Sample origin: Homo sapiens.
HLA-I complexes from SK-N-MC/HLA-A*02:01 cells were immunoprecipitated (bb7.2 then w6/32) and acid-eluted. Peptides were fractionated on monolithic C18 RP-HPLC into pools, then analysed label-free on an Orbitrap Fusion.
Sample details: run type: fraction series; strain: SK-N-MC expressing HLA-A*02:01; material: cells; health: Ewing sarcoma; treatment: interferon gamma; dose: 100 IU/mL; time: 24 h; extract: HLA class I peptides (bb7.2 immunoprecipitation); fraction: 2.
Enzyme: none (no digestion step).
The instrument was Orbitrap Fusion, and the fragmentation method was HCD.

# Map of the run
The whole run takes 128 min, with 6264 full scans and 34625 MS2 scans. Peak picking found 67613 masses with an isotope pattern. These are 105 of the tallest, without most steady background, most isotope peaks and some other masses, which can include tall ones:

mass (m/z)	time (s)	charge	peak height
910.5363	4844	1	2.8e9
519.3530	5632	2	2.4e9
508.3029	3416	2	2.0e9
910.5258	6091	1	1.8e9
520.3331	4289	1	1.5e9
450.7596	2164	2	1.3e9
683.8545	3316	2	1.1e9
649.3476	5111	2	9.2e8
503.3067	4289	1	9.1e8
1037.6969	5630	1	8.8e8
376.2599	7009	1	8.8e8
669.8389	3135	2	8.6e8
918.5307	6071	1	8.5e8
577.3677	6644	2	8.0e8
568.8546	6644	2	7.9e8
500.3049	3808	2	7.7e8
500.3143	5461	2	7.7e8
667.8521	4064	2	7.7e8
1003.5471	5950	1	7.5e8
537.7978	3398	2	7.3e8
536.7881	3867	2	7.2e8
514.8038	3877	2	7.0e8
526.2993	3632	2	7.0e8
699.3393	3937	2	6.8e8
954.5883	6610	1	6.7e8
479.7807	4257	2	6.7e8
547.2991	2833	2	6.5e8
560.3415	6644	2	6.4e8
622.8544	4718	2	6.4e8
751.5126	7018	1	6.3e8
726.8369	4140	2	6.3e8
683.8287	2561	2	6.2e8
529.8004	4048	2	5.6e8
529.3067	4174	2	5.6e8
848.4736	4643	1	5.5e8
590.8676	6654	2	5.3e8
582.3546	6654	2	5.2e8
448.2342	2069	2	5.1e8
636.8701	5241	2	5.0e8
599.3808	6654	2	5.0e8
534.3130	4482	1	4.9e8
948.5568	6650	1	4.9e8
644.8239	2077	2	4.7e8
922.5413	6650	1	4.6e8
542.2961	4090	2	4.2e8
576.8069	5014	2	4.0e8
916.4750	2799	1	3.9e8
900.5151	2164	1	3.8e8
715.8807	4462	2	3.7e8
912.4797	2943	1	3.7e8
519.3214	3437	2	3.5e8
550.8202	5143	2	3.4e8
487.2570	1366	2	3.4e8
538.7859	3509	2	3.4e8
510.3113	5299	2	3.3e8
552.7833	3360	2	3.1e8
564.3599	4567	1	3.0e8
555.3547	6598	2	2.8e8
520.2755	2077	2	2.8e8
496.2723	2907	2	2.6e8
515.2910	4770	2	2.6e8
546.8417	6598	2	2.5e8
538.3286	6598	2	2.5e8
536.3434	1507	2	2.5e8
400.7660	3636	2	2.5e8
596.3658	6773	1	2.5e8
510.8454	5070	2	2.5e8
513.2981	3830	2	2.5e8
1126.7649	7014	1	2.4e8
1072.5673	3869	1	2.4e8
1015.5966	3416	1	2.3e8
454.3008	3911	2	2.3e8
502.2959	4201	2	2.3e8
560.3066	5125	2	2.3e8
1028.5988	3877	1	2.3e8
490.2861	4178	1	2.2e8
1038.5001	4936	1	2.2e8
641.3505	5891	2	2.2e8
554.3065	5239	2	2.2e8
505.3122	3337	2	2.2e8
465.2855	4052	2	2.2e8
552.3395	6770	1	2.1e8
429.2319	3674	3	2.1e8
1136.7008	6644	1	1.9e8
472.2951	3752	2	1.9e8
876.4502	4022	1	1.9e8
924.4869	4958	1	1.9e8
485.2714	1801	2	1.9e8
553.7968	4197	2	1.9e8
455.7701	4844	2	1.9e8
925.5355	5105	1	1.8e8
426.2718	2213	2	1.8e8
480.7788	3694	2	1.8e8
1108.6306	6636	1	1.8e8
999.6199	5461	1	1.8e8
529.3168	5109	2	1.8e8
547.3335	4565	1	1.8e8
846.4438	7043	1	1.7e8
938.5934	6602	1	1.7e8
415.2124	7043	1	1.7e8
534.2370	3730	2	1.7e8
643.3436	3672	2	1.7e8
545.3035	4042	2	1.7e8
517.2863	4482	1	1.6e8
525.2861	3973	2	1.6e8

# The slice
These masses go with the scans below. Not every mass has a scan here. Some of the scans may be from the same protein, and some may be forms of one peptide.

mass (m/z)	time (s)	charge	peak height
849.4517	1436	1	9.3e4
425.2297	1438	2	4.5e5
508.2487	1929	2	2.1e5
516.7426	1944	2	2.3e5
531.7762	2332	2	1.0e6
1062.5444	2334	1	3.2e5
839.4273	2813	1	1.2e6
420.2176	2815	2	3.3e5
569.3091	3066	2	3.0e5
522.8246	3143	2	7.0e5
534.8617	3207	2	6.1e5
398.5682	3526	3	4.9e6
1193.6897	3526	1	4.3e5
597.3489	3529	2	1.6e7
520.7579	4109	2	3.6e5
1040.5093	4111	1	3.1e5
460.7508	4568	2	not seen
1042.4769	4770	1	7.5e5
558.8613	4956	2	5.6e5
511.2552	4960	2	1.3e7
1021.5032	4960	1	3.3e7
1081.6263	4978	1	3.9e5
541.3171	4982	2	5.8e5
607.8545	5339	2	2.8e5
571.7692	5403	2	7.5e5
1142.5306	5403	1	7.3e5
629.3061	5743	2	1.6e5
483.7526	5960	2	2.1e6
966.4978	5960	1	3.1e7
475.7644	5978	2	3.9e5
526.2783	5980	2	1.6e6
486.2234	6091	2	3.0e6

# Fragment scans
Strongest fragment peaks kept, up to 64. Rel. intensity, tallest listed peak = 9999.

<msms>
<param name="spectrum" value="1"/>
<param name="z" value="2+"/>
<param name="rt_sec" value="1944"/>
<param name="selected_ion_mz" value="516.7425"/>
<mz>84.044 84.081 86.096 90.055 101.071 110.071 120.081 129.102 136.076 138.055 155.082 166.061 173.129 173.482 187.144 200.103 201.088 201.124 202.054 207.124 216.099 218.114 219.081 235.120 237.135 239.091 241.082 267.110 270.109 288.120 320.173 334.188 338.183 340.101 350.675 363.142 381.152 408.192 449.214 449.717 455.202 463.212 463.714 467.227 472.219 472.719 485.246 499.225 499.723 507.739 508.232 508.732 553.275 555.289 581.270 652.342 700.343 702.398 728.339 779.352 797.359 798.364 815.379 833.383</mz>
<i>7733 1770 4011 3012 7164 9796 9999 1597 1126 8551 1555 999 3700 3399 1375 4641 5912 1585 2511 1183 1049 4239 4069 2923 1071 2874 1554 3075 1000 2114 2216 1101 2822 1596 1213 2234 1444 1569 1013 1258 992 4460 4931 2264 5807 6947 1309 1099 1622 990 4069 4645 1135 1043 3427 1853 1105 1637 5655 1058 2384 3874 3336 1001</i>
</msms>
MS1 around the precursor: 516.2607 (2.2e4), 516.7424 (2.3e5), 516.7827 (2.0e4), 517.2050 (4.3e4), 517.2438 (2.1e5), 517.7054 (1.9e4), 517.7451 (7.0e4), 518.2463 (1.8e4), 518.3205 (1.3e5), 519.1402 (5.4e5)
Best match: SIHENFSQA 0.99
Protein: Coiled-coil domain-containing protein 93 (CCDC93, Q567U6)
Peak assignments: F immonium = 120.081, H immonium = 110.071, E-H2O immonium = 84.044, Q immonium = 101.071, b8++ M+1 = 472.719, y2-NH3+ = 201.088, b8++ = 472.219, b6+ = 728.339, b8-H2O++ M+1 = 463.714, parent-NH3++ M+1 = 508.732, y2-H2O+ = 200.103, b8-H2O++ = 463.212, y2+ = 218.114, parent-NH3++ = 508.232, L/I immonium = 86.096, a2+ = 173.129, b5+ = 581.270, b7+ = 815.379, int. HE = 267.110, y1+ = 90.055, b3+ = 338.183, b7-H2O+ = 797.359, b4+ = 467.227, int. HEN-H2O = 363.142, b3-H2O+ = 320.173, y3-NH3+ = 288.120, b2+ = 201.124, b7++ = 408.192, int. HEN = 381.152, a5+ = 553.275, a6+ = 700.343, int. SQ = 216.099, b4-H2O+ = 449.214, parent-H2O++ = 507.739

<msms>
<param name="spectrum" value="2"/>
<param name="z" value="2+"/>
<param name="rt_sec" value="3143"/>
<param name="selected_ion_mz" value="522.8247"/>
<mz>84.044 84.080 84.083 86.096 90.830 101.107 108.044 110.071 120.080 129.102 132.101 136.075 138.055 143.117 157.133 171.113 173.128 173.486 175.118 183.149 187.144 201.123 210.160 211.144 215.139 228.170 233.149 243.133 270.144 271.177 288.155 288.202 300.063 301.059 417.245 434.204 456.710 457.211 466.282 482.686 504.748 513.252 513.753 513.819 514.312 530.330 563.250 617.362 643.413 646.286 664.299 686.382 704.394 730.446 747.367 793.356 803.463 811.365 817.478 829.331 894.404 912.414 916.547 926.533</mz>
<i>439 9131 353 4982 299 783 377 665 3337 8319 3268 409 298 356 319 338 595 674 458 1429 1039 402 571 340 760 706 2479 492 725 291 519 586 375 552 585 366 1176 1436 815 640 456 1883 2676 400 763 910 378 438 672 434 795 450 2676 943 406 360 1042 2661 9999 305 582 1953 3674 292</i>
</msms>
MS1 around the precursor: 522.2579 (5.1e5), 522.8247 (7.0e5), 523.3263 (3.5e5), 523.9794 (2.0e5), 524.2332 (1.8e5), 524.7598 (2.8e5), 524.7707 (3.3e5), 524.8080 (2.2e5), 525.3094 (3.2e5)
Best match: KVSSLIERI 0.99
Protein: Protein disulfide-isomerase A5 (PDIA5, Q14554)
Peak assignments: y7+ = 817.478, K-NH3 immonium = 84.080, L/I immonium = 86.096, y8+ = 916.547, y1+ = 132.101, y6+ = 730.446, y4+ = 530.330, a1+ = 101.107, parent-NH3++ = 514.312, int. SSL-H2O = 270.144, b2+ = 228.170, y5+ = 643.413, y2+ = 288.202, y3+ = 417.245, b2-H2O+ = 210.160, int. SSL = 288.155, E-H2O immonium = 84.044, parent-H2O++ = 513.819, b2-NH3+ = 211.144, y2-NH3+ = 271.177

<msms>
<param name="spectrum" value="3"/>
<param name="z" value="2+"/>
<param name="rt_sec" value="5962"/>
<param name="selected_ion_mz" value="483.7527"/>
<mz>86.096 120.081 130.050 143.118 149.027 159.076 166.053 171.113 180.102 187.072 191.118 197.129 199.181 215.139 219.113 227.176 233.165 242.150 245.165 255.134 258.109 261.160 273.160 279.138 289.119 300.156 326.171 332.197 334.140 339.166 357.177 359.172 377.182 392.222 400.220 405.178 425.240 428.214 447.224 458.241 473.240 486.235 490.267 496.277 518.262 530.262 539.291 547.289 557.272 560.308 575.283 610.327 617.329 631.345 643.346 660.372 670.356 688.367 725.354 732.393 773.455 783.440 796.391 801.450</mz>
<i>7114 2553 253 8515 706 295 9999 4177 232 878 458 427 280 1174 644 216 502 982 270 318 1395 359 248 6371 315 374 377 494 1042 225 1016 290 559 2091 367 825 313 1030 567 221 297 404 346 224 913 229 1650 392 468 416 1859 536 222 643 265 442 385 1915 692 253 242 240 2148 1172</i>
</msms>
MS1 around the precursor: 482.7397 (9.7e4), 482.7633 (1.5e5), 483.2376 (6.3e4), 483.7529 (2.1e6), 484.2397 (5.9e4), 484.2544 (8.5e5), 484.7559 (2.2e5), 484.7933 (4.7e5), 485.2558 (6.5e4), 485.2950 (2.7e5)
Best match: GLADAFILM[+15.9949] 0.99
Protein: Ribonucleoside-diphosphate reductase large subunit (RRM1, P23921)
Peak assignments: y1+ = 166.053, a2+ = 143.118, L/I immonium = 86.096, y2+ = 279.138, b2+ = 171.113, F immonium = 120.081, y7+ = 796.391, y3+ = 392.222, b7+ = 688.367, b6+ = 575.283, y4+ = 539.291, int. ADA = 258.109, y2-CH4SO+ = 215.139, b8+ = 801.450, int. DAF = 334.140, b5+ = 428.214, b4+ = 357.177, b3+ = 242.150, int. AD = 187.072, int. ADAF = 405.178, y6+ = 725.354, int. AF = 219.113, int. DAFI = 447.224, y5+ = 610.327, int. FI-CO = 233.165, int. AFI = 332.197, b6-H2O+ = 557.272, int. AF-CO = 191.118, a7+ = 660.372, a6+ = 547.289, b7-H2O+ = 670.356, int. LAD = 300.156, a5+ = 400.220, int. FI = 261.160, int. AD-CO = 159.076, int. IL-CO = 199.181, y7-CH4SO+ = 732.393, a8+ = 773.455, b8-H2O+ = 783.440, b4-H2O+ = 339.166, int. IL = 227.176

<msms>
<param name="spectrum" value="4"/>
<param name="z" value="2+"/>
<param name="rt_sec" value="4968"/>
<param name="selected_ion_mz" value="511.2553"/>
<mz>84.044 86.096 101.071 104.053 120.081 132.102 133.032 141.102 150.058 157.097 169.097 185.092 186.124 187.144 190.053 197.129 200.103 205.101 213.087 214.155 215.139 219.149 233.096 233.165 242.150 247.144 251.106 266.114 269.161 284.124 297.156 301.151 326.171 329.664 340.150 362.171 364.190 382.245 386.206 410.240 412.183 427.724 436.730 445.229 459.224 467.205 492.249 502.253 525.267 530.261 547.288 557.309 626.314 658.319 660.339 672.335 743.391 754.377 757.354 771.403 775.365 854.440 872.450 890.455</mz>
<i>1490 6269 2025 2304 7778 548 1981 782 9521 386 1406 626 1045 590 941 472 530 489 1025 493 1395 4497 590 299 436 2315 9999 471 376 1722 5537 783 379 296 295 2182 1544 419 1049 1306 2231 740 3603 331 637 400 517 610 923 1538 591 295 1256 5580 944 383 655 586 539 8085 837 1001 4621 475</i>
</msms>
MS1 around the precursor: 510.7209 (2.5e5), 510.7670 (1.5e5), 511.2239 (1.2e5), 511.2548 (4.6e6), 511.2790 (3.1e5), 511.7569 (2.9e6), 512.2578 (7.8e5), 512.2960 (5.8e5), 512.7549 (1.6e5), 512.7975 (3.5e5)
Best match: FVDPAQITM 0.99
Protein: Ribonucleoside-diphosphate reductase large subunit (RRM1, P23921)
Peak assignments: y2+ = 251.106, y1+ = 150.058, b7+ = 771.403, F immonium = 120.081, L/I immonium = 86.096, b6+ = 658.319, int. PAQ = 297.156, b8+ = 872.450, a2+ = 219.149, b2+ = 247.144, M immonium = 104.053, int. DPAQ = 412.183, b3+ = 362.171, Q immonium = 101.071, int. DPA = 284.124, y3+ = 364.190, b5+ = 530.261, Q-NH3 immonium = 84.044, int. PA = 169.097, int. IT = 215.139, int. PAQI = 410.240, int. DP = 213.087, b8-H2O+ = 854.440, y6+ = 660.339, y7+ = 775.365, int. PA-CO = 141.102, b4+ = 459.224, int. DP-CO = 185.092, parent-H2O++ = 502.253, y2-H2O+ = 233.096, int. IT-CO = 187.144, b7-NH3+ = 754.377, y7-H2O+ = 757.354, int. AQ = 200.103, y4+ = 492.249, int. QI-CO = 214.155, int. IT-H2O = 197.129, int. QI = 242.150

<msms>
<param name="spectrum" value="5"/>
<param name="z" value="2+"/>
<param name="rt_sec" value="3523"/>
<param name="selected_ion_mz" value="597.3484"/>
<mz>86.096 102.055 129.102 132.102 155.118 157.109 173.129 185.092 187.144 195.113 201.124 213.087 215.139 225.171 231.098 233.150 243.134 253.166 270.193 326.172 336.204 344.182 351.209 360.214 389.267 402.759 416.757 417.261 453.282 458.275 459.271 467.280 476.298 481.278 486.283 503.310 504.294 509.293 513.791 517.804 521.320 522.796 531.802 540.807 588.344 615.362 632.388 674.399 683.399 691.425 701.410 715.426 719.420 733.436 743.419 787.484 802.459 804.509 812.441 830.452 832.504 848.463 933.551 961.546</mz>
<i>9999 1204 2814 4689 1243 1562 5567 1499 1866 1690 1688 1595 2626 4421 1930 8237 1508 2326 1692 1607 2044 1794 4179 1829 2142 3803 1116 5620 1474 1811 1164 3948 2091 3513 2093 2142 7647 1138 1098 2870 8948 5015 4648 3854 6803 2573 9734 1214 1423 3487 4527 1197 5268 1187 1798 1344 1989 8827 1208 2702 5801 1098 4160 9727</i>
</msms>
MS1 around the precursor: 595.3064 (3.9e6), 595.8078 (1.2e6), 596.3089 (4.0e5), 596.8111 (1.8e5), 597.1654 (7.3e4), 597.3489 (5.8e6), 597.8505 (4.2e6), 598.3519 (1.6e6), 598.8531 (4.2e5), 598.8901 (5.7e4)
Best match: RLFSKSIETL 0.99
Protein: SUMO-activating enzyme subunit 2 (UBA2, Q9UBT2)
Peak assignments: L/I immonium = 86.096, b5+ = 632.388, b8+ = 961.546, a7+ = 804.509, y2+ = 233.150, b4+ = 504.294, parent-H2O++ = 588.344, b7+ = 832.504, b3+ = 417.261, int. SI-CO = 173.129, b6+ = 719.420, b9-H2O++ = 522.796, y1+ = 132.102, b9++ = 531.802, b6-H2O+ = 701.410, b6-H2O++ = 351.209, a8+ = 933.551, b8++ = 481.278, a6+ = 691.425, y2-H2O+ = 215.139, b5-NH3+ = 615.362, b2-NH3+ = 253.166, a3+ = 389.267, b4-H2O+ = 486.283, a4+ = 476.298, int. ET = 231.098, b6++ = 360.214, y3-H2O+ = 344.182, b2+ = 270.193, int. SI = 201.124, int. ET-H2O = 213.087, int. IE = 243.134, E immonium = 102.055, b7++ = 416.757

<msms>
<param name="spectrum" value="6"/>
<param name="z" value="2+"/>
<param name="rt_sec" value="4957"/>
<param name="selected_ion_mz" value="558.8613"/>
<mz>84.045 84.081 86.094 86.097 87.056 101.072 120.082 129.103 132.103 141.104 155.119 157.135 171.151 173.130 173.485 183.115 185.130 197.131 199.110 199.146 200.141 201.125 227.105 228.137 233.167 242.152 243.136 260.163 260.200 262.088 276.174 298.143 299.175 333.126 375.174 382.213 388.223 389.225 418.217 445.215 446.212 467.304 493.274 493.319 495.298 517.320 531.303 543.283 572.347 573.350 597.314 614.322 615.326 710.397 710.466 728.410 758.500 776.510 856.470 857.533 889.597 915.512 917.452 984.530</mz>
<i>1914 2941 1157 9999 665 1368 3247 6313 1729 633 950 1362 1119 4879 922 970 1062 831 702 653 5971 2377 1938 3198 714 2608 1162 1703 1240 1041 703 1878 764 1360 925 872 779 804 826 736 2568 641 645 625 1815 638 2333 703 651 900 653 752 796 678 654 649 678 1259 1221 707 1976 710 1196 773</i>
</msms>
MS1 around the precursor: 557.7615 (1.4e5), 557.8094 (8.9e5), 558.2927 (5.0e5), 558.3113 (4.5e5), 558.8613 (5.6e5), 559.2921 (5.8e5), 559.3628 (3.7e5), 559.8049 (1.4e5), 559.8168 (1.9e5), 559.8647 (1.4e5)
Best match: NILKQIFKL 0.99
Protein: Inositol 1,4,5-trisphosphate-gated calcium channel ITPR1 (ITPR1, Q14643)
Peak assignments: L/I immonium = 86.097, a2+ = 200.141, F immonium = 120.082, b2+ = 228.137, K-NH3 immonium = 84.081, y7+ = 889.597, Q-NH3 immonium = 84.045, y1+ = 132.103, Q immonium = 101.072, y6+ = 776.510, y2+ = 260.200, int. QIF = 389.225, b7+ = 857.533, a1+ = 87.056, b6+ = 710.466, int. KQIF = 517.320, b8++ = 493.319
Further peaks fit a co-eluting peptide: SLAGDVALQQL, charge 2, m/z 557.81; its peaks: b2+ = 201.125, y2+ = 260.163, y3+ = 388.223, b6+ = 543.283, y5+ = 572.347, b7+ = 614.322

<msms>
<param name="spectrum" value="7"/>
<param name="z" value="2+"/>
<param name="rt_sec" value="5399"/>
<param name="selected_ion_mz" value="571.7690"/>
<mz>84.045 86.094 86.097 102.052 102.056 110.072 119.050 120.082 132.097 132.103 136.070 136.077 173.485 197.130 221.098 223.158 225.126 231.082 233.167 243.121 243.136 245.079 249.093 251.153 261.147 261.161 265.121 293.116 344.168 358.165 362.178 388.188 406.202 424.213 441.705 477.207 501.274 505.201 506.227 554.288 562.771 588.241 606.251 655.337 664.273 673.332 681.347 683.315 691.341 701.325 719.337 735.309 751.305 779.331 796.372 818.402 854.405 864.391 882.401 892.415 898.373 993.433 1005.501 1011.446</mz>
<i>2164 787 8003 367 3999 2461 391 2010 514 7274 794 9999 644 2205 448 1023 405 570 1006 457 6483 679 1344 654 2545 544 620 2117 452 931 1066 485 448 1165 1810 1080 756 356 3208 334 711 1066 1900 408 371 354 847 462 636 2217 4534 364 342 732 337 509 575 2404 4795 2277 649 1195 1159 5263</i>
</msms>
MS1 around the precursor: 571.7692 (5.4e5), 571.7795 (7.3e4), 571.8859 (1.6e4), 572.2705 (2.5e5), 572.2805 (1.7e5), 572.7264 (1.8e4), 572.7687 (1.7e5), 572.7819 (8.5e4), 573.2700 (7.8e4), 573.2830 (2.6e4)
Best match: M[+15.9949]TIDELYEL 0.99
Protein: NAD(P)H-hydrate epimerase (NAXE, Q8NCW5)
Peak assignments: Y immonium = 136.077, L/I immonium = 86.097, y1+ = 132.103, y2-H2O+ = 243.136, b8+ = 1011.446, b7+ = 882.401, b6+ = 719.337, E immonium = 102.056, y2+ = 261.147, b7-H2O+ = 864.391, b6-H2O+ = 701.325, E-H2O immonium = 84.045, int. YE = 293.116, b5+ = 606.251, b2+ = 249.093, b8-H2O+ = 993.433, y3+ = 424.213, b4+ = 477.207, b3+ = 362.178, b5-H2O+ = 588.241, int. IDE = 358.165, parent-H2O++ = 562.771, int. DE = 245.079, a6+ = 691.341, int. YE-CO = 265.121, a7+ = 854.405, b2-H2O+ = 231.082, b7-CH4SO+ = 818.402, b3-H2O+ = 344.168, a2+ = 221.098, y3-H2O+ = 406.202, b6-CH4SO+ = 655.337

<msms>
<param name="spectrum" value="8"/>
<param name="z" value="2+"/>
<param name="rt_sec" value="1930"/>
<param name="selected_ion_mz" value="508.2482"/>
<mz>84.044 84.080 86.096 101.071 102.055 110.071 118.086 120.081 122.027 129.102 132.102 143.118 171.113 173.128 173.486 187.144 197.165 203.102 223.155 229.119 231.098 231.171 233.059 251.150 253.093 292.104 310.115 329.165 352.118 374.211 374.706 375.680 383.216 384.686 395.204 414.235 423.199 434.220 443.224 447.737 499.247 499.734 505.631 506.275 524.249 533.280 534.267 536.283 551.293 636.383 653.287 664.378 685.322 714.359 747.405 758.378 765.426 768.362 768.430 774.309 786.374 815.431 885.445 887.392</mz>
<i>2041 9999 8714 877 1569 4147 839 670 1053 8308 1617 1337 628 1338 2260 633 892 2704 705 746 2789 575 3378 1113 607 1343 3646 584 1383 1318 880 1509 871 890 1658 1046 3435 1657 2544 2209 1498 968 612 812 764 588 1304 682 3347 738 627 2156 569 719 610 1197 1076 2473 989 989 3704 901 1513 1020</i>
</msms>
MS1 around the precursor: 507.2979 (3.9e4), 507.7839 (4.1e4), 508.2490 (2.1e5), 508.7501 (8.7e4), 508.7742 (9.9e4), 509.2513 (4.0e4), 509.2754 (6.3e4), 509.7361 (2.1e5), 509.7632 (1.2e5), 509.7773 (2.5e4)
Best match: KIGDHITEC 0.98
Protein: Chromodomain-helicase-DNA-binding protein 1 (CHD1, O14646)
Peak assignments: K-NH3 immonium = 84.080, L/I immonium = 86.096, H immonium = 110.071, int. GDH = 310.115, int. IGDH = 423.199, y2-H2O+ = 233.059, b5+ = 551.293, b8++ = 447.737, b6+ = 664.378, E-H2O immonium = 84.044, E immonium = 102.055, parent-H2O++ = 499.247, y3+ = 352.118, b7-H2O++ = 374.211, b5-NH3+ = 534.267, b7+ = 765.426, y1+ = 122.027, b4+ = 414.235, y8+ = 887.392, y7+ = 774.309, parent-NH3++ = 499.734, b7-NH3++ = 374.706, b7++ = 383.216, a6+ = 636.383, b5-H2O+ = 533.280

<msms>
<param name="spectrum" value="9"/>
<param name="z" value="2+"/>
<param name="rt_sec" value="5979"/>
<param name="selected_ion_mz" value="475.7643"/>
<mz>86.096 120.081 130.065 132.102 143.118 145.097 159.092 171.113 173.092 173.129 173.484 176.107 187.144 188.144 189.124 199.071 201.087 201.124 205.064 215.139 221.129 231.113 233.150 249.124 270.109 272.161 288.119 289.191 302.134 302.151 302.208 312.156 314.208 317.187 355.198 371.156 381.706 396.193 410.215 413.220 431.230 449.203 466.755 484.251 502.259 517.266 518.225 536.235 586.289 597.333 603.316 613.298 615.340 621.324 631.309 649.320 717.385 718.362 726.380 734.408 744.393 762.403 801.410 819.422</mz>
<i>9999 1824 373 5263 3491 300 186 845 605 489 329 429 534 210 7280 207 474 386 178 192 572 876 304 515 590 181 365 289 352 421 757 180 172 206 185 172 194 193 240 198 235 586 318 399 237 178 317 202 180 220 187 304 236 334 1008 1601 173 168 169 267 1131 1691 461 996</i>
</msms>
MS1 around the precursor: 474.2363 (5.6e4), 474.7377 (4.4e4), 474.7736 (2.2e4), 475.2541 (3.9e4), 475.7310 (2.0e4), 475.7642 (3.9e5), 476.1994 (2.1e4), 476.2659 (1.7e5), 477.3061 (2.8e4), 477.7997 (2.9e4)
Best match: FTAESLIGL 0.99
Protein: Coatomer subunit delta (ARCN1, P48444)
Peak assignments: L/I immonium = 86.096, y2+ = 189.124, y1+ = 132.102, F immonium = 120.081, b7+ = 762.403, b6+ = 649.320, b7-H2O+ = 744.393, b6-H2O+ = 631.309, b8+ = 819.422, b2-H2O+ = 231.113, y2-H2O+ = 171.113, y3+ = 302.208, int. TA = 173.092, int. AES-H2O = 270.109, b4+ = 449.203, a2+ = 221.129, b2+ = 249.124, int. SL-CO = 173.129, int. AE = 201.087, b8-H2O+ = 801.410, b3-H2O+ = 302.151, int. SL = 201.124, int. AES = 288.119, int. TAE = 302.134, a6+ = 621.324, parent-H2O++ = 466.755, b5-H2O+ = 518.225, int. TA-CO = 145.097, a7+ = 734.408, b5+ = 536.235, int. SLI = 314.208

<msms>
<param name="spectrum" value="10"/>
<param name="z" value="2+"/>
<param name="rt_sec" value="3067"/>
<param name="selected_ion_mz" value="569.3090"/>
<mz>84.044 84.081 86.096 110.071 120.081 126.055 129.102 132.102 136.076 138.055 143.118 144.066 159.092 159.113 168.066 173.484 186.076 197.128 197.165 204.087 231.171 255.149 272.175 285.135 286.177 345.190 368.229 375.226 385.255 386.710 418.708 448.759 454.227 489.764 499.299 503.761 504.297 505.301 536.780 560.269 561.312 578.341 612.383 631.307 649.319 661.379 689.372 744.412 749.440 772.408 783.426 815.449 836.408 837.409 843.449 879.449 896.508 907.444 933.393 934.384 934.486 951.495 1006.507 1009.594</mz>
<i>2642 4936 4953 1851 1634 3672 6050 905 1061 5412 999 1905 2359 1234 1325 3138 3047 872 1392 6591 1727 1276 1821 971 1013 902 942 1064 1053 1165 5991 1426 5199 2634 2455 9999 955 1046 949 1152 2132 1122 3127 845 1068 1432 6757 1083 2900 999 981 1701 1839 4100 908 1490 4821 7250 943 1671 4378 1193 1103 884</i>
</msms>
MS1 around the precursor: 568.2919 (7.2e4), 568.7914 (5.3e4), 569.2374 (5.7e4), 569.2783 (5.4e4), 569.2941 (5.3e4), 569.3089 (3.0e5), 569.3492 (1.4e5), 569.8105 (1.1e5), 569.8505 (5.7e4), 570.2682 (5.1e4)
Best match: RIYAGQM[+15.9949]AVL 0.99
Protein: NADPH-dependent 3-demethoxyubiquinone 3-hydroxylase, mitochondrial (COQ7, Q99807)
Peak assignments: b9++ = 503.761, b8+ = 907.444, b6+ = 689.372, b7++ = 418.708, b8++ = 454.227, L/I immonium = 86.096, Q-NH3 immonium = 84.044, b5+ = 561.312, b7+ = 836.408, y2+ = 231.171, a8+ = 879.449, a6+ = 661.379, y5-NH3+ = 560.269, b9+ = 1006.507, Y immonium = 136.076, b7-CH4SO+ = 772.408, b4+ = 504.297, b8-CH4SO+ = 843.449, y1+ = 132.102, b6++ = 345.190
Further peaks fit a co-eluting peptide: KIFHINPRL, charge 2, m/z 569.35; its peaks: y3+ = 385.255, y4+ = 499.299, y5+ = 612.383, y6+ = 749.440, y7+ = 896.508, y8+ = 1009.594

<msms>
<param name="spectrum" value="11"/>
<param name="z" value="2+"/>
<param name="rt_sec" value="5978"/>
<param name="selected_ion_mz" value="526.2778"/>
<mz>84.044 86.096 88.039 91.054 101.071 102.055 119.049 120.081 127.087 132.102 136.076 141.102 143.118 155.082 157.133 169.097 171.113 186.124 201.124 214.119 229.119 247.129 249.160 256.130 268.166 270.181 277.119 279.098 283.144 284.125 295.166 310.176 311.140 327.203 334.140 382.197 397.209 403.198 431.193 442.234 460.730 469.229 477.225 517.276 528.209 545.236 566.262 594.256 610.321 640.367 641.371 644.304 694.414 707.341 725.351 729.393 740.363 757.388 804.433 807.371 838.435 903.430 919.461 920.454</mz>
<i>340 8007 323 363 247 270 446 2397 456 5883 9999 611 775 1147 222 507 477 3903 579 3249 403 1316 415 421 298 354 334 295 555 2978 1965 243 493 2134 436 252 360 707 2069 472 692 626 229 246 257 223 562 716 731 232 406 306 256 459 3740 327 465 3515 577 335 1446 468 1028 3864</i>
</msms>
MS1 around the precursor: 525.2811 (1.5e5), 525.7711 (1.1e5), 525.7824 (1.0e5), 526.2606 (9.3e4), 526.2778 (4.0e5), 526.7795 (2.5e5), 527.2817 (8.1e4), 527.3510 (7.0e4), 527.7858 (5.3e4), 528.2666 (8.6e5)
Best match: NVLPGEFYI 0.98
Protein: Ferry endosomal RAB5 effector complex subunit 3 (FERRY3, Q9NQ89)
Peak assignments: Y immonium = 136.076, L/I immonium = 86.096, y1+ = 132.102, a2+ = 186.124, b8+ = 920.454, y6+ = 725.351, b7+ = 757.388, b2+ = 214.119, int. PGE = 284.125, F immonium = 120.081, b3+ = 327.203, int. PGEF = 431.193, y2+ = 295.166, y7+ = 838.435, int. PG = 155.082, b6+ = 610.321, int. PGEFY = 594.256, int. FY-CO = 283.144, int. FY = 311.140, y3+ = 442.234, b8-NH3+ = 903.430, b7-NH3+ = 740.363, y6-H2O+ = 707.341, int. PG-CO = 127.087, int. GEF = 334.140, int. LPGE = 397.209, E-H2O immonium = 84.044, int. EF = 277.119, a7+ = 729.393, int. LPG = 268.166, E immonium = 102.055, parent-H2O++ = 517.276, b3-NH3+ = 310.176

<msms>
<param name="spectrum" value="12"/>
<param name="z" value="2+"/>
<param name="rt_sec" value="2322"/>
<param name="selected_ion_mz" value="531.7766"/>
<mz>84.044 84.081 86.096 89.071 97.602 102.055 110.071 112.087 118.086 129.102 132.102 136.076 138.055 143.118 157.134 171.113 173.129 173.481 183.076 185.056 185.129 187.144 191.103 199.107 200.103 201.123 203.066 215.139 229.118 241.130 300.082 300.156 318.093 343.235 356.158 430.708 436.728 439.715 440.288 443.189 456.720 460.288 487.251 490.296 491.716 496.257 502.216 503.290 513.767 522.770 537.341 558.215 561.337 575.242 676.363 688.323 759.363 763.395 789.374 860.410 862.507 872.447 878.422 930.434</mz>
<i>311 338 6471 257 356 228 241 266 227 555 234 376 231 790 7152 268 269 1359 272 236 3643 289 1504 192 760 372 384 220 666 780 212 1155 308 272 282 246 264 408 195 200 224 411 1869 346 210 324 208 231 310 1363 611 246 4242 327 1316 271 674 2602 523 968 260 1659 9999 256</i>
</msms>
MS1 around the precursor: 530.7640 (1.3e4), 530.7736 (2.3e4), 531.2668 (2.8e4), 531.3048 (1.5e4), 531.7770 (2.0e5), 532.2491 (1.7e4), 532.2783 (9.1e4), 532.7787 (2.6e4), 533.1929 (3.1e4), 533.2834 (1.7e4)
Best match: ALDSDTRITA 0.99
Protein: KAT8 regulatory NSL complex subunit 1 (KANSL1, Q7Z3B3)
Peak assignments: y8+ = 878.422, a2+ = 157.134, L/I immonium = 86.096, y5+ = 561.337, b2+ = 185.129, y7+ = 763.395, b9++ = 487.251, b8+ = 872.447, y2+ = 191.103, parent-H2O++ = 522.770, y6+ = 676.363, b3+ = 300.156, y8-H2O+ = 860.410, b7+ = 759.363, int. LD = 229.118, y4+ = 460.288, y8++ = 439.715, int. DS = 203.066, int. LD-CO = 201.123, y9++ = 496.257, int. DSD = 318.093, int. IT-CO = 187.144, R-NH3 immonium = 112.087, b8++ = 436.728, y8-H2O++ = 430.708, int. DS-H2O = 185.056, int. IT = 215.139, int. DSD-H2O = 300.082, b5+ = 502.216

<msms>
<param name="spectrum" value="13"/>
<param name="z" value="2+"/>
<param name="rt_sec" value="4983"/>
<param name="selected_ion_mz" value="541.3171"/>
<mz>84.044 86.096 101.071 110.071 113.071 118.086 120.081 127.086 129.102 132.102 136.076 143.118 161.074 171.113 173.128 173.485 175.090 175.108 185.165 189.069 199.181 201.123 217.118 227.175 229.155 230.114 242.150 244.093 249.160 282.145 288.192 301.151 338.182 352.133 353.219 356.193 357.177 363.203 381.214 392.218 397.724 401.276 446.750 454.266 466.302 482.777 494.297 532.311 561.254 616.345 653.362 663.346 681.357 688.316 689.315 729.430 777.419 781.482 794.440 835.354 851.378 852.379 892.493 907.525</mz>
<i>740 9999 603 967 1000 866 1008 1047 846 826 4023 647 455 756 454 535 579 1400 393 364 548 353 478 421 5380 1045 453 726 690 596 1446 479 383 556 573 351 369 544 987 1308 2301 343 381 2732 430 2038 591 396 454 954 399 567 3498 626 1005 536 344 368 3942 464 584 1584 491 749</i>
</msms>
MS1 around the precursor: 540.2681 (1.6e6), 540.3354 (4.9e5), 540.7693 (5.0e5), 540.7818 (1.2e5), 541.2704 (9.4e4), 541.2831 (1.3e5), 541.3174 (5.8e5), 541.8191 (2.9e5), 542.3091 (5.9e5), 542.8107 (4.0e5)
Best match: TQAPPSVILGV 0.99
Protein: Protein DENND6A (DENND6A, Q8IWF6)
Peak assignments: L/I immonium = 86.096, b8+ = 794.440, b7+ = 681.357, y3+ = 288.192, y2+ = 175.108, b2+ = 230.114, int. PPSV = 381.214, y1+ = 118.086, b9+ = 907.525, Q-NH3 immonium = 84.044, Q immonium = 101.071, int. PPS = 282.145, int. PPSVI = 494.297, b7-H2O+ = 663.346, b3+ = 301.151, a7+ = 653.362, parent-H2O++ = 532.311, y8+ = 781.482, b8-NH3+ = 777.419, y4+ = 401.276

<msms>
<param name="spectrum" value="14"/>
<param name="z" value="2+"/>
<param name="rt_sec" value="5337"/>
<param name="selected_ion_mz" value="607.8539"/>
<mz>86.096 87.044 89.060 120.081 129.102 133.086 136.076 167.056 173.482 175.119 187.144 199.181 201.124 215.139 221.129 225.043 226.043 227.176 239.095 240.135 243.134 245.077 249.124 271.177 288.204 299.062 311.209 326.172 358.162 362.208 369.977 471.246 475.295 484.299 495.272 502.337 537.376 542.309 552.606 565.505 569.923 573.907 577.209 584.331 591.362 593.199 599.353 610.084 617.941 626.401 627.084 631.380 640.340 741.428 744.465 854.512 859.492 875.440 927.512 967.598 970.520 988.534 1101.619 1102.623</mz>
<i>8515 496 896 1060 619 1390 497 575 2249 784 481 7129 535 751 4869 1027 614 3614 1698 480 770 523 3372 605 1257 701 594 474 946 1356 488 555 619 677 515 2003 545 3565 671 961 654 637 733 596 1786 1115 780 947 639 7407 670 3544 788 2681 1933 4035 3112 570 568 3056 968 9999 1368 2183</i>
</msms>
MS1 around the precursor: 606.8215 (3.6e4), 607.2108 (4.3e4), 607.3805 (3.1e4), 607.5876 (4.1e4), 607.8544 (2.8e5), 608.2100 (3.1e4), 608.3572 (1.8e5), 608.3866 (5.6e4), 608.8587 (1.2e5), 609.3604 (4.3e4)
Best match: ILEDLETLRL 0.99
Protein: Coatomer subunit delta (ARCN1, P48444)
Peak assignments: y8+ = 988.534, L/I immonium = 86.096, a2+ = 199.181, b2+ = 227.176, b9++ = 542.309, y5+ = 631.380, y7+ = 859.492, y4+ = 502.337, y6+ = 744.465, y9+ = 1101.619, y2+ = 288.204, y8-H2O+ = 970.520, int. LED = 358.162, int. LE = 243.134, int. TL = 215.139, y2-NH3+ = 271.177, b5+ = 584.331, b8+ = 927.512, b4+ = 471.246, int. ED = 245.077, int. TL-CO = 187.144

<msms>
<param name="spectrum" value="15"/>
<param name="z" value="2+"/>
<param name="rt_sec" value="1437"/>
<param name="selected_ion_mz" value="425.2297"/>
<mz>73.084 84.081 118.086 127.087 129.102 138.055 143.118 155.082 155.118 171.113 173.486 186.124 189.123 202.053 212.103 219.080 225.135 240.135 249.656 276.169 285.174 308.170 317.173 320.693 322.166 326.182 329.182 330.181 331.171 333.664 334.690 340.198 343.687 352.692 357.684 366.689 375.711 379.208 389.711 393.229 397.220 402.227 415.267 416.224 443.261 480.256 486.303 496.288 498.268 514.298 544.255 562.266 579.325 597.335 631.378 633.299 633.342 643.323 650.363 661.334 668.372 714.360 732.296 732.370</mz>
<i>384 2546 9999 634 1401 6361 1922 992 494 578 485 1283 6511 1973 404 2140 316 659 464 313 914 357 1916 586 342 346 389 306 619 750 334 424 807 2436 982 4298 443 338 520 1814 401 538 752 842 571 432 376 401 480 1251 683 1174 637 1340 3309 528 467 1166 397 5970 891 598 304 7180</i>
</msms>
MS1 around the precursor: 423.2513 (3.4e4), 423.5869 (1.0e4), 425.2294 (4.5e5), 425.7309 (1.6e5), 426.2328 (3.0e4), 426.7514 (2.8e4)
Best match: AM[+15.9949]GKGTVAV 0.99
Protein: Protein NEDD1 (NEDD1, Q8NHV4)
Peak assignments: y1+ = 118.086, b8+ = 732.370, y2+ = 189.123, b7+ = 661.334, b8++ = 366.689, y7+ = 631.378, K-NH3 immonium = 84.081, b2+ = 219.080, parent-CH4SO++ = 393.229, b7-CH4SO+ = 597.335, int. GK = 186.124, b6+ = 562.266, b7-H2O+ = 643.323, b2-CH4SO+ = 155.082, b8-H2O++ = 357.684, b8-CH4SO+ = 668.372, parent-H2O++ = 416.224, b6-H2O+ = 544.255, b7++ = 331.171, b8-H2O+ = 714.360, y2-H2O+ = 171.113, y8++ = 389.711, b6-CH4SO+ = 498.268, a7+ = 633.342, b4-CH4SO+ = 340.198, b3-CH4SO+ = 212.103, b5-CH4SO+ = 397.220, int. GTVA = 329.182, b7-H2O++ = 322.166

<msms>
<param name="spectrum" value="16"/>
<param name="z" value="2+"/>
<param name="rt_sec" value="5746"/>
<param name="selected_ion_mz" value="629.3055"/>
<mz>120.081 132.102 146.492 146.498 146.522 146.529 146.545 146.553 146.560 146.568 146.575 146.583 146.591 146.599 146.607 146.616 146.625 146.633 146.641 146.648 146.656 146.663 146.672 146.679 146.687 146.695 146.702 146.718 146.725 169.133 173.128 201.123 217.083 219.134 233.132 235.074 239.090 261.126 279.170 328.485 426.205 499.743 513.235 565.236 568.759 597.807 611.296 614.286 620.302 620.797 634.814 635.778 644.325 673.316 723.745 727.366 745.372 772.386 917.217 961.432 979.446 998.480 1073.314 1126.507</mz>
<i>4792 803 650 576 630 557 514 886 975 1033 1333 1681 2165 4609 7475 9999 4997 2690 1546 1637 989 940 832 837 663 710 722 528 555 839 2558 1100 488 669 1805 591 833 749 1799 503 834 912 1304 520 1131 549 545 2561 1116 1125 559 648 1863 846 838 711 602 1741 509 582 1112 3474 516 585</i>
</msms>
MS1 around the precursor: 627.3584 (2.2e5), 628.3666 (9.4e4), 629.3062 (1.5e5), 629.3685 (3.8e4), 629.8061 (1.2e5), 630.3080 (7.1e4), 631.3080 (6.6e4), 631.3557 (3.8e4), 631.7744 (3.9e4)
Best match: SLDTNLTSM[+15.9949]FL 0.99
Protein: Serine/threonine-protein phosphatase 2A regulatory subunit B'' subunit alpha (PPP2R3A, Q06190)
Peak assignments: F immonium = 120.081, y5+ = 614.286, a2+ = 173.128, b6+ = 644.325, y2+ = 279.170, y4+ = 513.235, parent-NH3++ = 620.797, parent-H2O++ = 620.302, b9+ = 979.446, b2+ = 201.123, y3+ = 426.205, y1+ = 132.102, y6+ = 727.366, b7+ = 745.372, b10+ = 1126.507, b9-H2O+ = 961.432

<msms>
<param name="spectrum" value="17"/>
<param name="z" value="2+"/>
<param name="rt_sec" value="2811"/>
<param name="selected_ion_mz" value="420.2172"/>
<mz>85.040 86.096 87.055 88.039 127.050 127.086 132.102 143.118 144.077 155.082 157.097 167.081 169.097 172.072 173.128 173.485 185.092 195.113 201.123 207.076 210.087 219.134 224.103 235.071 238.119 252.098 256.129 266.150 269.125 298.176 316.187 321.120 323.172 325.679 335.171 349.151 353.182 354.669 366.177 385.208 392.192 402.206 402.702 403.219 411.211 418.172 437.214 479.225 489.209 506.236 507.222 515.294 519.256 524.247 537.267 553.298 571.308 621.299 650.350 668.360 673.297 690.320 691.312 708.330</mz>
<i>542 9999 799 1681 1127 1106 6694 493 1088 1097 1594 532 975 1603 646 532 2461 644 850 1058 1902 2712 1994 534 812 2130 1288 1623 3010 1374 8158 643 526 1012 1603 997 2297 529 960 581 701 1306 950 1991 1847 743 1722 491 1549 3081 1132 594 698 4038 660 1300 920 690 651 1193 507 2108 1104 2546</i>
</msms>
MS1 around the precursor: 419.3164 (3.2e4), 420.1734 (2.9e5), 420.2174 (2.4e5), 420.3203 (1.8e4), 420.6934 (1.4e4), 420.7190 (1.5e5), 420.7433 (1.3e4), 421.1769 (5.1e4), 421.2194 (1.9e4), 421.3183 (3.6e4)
Best match: NGPPASPSL 0.99
Protein: MAP/microtubule affinity-regulating kinase 3 (MARK3, P27448)
Peak assignments: L/I immonium = 86.096, y3+ = 316.187, y1+ = 132.102, b6+ = 524.247, b6-H2O+ = 506.236, b3+ = 269.125, y2+ = 219.134, b8+ = 708.330, int. SP = 185.092, int. PPAS = 353.182, b3-NH3+ = 252.098, b8-H2O+ = 690.320, y4+ = 403.219, parent-H2O++ = 411.211, b5+ = 437.214, int. PPA = 266.150, b2+ = 172.072, int. SP-CO = 157.097, y3-H2O+ = 298.176, y6-H2O+ = 553.298, int. PAS = 256.129, y7+ = 668.360, b6-NH3+ = 507.222, int. GP-CO = 127.086, int. GP = 155.082, a2+ = 144.077, b4-NH3+ = 349.151, int. PA = 169.097, b4+ = 366.177, y6+ = 571.308, y2-H2O+ = 201.123, int. PAS-H2O = 238.119, a1+ = 87.055, b7+ = 621.299, int. PPASPS = 537.267, y7-H2O+ = 650.350, int. PP = 195.113, y4-H2O+ = 385.208, int. SP-H2O = 167.081, int. GPPA = 323.172

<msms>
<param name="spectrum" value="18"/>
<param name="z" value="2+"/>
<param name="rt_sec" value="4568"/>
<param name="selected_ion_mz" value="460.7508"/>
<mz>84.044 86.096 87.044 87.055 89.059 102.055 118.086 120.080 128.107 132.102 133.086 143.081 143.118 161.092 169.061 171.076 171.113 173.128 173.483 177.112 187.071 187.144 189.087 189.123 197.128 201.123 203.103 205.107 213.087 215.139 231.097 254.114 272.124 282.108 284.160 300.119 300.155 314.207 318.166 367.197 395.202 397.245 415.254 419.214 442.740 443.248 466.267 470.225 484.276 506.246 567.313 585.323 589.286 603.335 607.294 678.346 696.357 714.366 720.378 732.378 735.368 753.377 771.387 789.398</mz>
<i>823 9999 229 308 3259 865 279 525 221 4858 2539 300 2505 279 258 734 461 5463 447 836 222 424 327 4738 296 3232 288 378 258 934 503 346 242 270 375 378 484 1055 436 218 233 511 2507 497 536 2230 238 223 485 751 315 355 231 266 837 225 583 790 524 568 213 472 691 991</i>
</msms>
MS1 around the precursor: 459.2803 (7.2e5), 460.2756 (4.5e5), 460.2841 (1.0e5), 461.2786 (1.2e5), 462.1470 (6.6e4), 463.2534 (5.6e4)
Best match: SLLTSTEGL 0.99
Protein: Ankyrin repeat domain-containing protein 13A (ANKRD13A, Q8IZ07)
Peak assignments: L/I immonium = 86.096, a2+ = 173.128, y1+ = 132.102, y2+ = 189.123, b2+ = 201.123, b4+ = 415.254, b3+ = 314.207, b8+ = 789.398, int. LT = 215.139, E immonium = 102.055, y6+ = 607.294, E-H2O immonium = 84.044, b7-H2O+ = 714.366, y5+ = 506.246, int. TS-H2O = 171.076, b8-H2O+ = 771.387, b7+ = 732.378, y7+ = 720.378, b4-H2O+ = 397.245, int. TE = 231.097, y4+ = 419.214, b5-H2O+ = 484.276, y3-H2O+ = 300.155, y2-H2O+ = 171.113, y3+ = 318.166, int. LT-CO = 187.144, b6-H2O+ = 585.323, int. TS = 189.087, int. LT-H2O = 197.128, int. TE-CO = 203.103, int. TS-CO = 161.092, b6+ = 603.335, int. TE-H2O = 213.087, int. EG-H2O = 169.061, y6-H2O+ = 589.286, int. EG = 187.071

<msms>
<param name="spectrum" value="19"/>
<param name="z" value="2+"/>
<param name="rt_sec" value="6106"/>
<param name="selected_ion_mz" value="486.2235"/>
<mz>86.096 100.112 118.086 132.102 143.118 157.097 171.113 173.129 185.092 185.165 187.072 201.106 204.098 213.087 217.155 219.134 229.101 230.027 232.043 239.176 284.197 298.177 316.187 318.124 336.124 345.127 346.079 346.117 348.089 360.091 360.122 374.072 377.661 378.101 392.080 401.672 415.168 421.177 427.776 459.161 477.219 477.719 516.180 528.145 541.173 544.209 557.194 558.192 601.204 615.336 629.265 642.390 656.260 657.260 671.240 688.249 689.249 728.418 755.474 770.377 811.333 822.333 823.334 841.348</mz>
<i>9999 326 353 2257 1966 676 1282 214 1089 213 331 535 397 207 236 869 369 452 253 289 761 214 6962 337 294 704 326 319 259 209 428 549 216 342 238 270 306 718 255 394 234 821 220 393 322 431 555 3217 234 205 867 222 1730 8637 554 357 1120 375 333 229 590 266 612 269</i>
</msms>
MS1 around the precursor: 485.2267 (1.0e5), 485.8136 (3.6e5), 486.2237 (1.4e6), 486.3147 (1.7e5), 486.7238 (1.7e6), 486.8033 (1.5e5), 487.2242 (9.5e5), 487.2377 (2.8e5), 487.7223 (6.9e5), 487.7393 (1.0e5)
Best match: no confident match

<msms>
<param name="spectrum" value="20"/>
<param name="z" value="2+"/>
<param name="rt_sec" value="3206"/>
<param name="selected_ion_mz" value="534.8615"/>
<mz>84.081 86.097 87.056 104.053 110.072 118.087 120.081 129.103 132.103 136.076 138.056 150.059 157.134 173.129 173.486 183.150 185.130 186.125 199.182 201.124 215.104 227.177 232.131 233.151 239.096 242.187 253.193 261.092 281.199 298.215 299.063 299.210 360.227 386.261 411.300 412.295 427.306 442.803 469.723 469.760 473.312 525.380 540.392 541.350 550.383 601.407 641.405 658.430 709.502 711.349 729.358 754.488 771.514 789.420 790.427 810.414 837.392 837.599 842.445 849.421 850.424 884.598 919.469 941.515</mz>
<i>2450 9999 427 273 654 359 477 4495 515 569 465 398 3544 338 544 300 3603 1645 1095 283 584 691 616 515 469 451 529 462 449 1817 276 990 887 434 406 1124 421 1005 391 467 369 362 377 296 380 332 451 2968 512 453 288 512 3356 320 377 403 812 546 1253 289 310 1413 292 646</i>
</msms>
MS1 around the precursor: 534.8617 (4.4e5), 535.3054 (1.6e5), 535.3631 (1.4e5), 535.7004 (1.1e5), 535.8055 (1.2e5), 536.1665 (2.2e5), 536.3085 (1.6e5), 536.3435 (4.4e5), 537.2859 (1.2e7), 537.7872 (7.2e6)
Best match: ALILGKIKNV 0.99
Protein: S-methyl-5'-thioadenosine phosphorylase (MTAP, Q13126)
Peak assignments: L/I immonium = 86.097, b2+ = 185.130, a2+ = 157.134, y7+ = 771.514, y6+ = 658.430, K-NH3 immonium = 84.081, b3+ = 298.215, int. GK = 186.125, y8+ = 884.598, int. ILGK = 412.295, int. LI-CO = 199.182, y8++ = 442.803, int. LGK = 299.210, y3+ = 360.227, int. LI = 227.177, y2+ = 232.131, y2-NH3+ = 215.104, b8+ = 837.599, b7+ = 709.502, y7-NH3+ = 754.488, int. KI = 242.187, y6-NH3+ = 641.405, y7++ = 386.261, N immonium = 87.056, int. GKIK = 427.306, b4+ = 411.300, y4+ = 473.312, y1+ = 118.087, y5+ = 601.407

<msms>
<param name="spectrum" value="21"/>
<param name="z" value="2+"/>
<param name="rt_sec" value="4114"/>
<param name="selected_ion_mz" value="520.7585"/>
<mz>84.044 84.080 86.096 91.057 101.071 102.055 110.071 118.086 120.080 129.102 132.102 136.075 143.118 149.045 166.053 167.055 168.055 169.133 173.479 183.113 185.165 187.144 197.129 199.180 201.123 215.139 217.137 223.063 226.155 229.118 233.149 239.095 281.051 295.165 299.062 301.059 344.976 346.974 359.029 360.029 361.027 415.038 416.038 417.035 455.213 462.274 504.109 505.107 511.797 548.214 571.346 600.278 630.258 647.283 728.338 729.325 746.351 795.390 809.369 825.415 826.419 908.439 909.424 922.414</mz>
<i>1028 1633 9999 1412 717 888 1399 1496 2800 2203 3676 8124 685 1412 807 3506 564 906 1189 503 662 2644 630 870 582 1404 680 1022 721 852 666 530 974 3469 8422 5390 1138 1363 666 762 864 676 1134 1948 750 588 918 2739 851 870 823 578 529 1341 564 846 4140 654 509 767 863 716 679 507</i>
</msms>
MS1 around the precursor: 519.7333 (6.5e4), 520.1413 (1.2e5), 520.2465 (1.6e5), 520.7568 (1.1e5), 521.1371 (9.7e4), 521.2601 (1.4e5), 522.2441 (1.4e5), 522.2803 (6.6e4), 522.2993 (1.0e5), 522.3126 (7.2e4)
Best match: SQM[+15.9949]NAVVYL 0.95
Protein: Chromodomain-helicase-DNA-binding protein 1 (CHD1, O14646)
Peak assignments: L/I immonium = 86.096, Y immonium = 136.075, b7+ = 746.351, y1+ = 132.102, y2+ = 295.165, b6+ = 647.283, Q-NH3 immonium = 84.044, b5+ = 548.214, b7-NH3+ = 729.325, y7+ = 825.415, Q immonium = 101.071, b7-H2O+ = 728.338, b6-NH3+ = 630.258

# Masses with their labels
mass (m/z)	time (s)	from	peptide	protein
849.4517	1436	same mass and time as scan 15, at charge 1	AM[+15.9949]GKGTVAV	NEDD1
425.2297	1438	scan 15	AM[+15.9949]GKGTVAV	NEDD1
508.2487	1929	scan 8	KIGDHITEC	CHD1
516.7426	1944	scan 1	SIHENFSQA	CCDC93
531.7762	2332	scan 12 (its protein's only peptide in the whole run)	ALDSDTRITA	KANSL1 (rests on one peptide)
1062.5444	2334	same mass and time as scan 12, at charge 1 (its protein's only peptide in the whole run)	ALDSDTRITA	KANSL1 (rests on one peptide)
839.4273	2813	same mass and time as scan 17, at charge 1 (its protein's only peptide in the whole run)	NGPPASPSL	MARK3 (rests on one peptide)
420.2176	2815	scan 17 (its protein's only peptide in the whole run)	NGPPASPSL	MARK3 (rests on one peptide)
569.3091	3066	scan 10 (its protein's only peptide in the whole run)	RIYAGQM[+15.9949]AVL	COQ7 (rests on one peptide)
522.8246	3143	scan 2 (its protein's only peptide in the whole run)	KVSSLIERI	PDIA5 (rests on one peptide)
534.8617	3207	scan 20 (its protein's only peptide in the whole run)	ALILGKIKNV	MTAP (rests on one peptide)
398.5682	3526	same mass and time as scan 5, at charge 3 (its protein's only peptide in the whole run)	RLFSKSIETL	UBA2 (rests on one peptide)
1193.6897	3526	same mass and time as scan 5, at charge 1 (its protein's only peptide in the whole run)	RLFSKSIETL	UBA2 (rests on one peptide)
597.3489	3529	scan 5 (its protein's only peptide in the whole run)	RLFSKSIETL	UBA2 (rests on one peptide)
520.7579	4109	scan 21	SQM[+15.9949]NAVVYL	CHD1
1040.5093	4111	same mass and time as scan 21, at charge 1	SQM[+15.9949]NAVVYL	CHD1
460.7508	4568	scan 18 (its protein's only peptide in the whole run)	SLLTSTEGL	ANKRD13A (rests on one peptide)
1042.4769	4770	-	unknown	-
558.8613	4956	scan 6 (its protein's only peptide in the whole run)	NILKQIFKL	ITPR1 (rests on one peptide)
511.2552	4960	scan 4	FVDPAQITM	RRM1
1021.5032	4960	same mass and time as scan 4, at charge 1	FVDPAQITM	RRM1
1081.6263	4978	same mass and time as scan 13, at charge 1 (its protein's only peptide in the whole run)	TQAPPSVILGV	DENND6A (rests on one peptide)
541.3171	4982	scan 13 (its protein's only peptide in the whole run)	TQAPPSVILGV	DENND6A (rests on one peptide)
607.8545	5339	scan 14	ILEDLETLRL	ARCN1
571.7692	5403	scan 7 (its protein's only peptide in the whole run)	M[+15.9949]TIDELYEL	NAXE (rests on one peptide)
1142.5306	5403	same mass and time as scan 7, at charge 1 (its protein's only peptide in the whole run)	M[+15.9949]TIDELYEL	NAXE (rests on one peptide)
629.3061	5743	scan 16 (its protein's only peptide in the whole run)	SLDTNLTSM[+15.9949]FL	PPP2R3A (rests on one peptide)
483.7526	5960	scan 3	GLADAFILM[+15.9949]	RRM1
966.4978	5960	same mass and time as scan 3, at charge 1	GLADAFILM[+15.9949]	RRM1
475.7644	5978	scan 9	FTAESLIGL	ARCN1
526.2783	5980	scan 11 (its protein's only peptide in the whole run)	NVLPGEFYI	FERRY3 (rests on one peptide)
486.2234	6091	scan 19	unknown	-

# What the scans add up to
- Scans 3 and 4: 2 peptides of Ribonucleoside-diphosphate reductase large subunit (RRM1, P23921). These scans cover residues 33-41 and 507-515 of its 792 residues.
- Scans 8 and 21: 2 peptides of Chromodomain-helicase-DNA-binding protein 1 (CHD1, O14646). These scans cover residues 554-562 and 1453-1461 of its 1710 residues.
- Scans 9 and 14: 2 peptides of Coatomer subunit delta (ARCN1, P48444). These scans cover residues 76-85 and 338-346 of its 511 residues.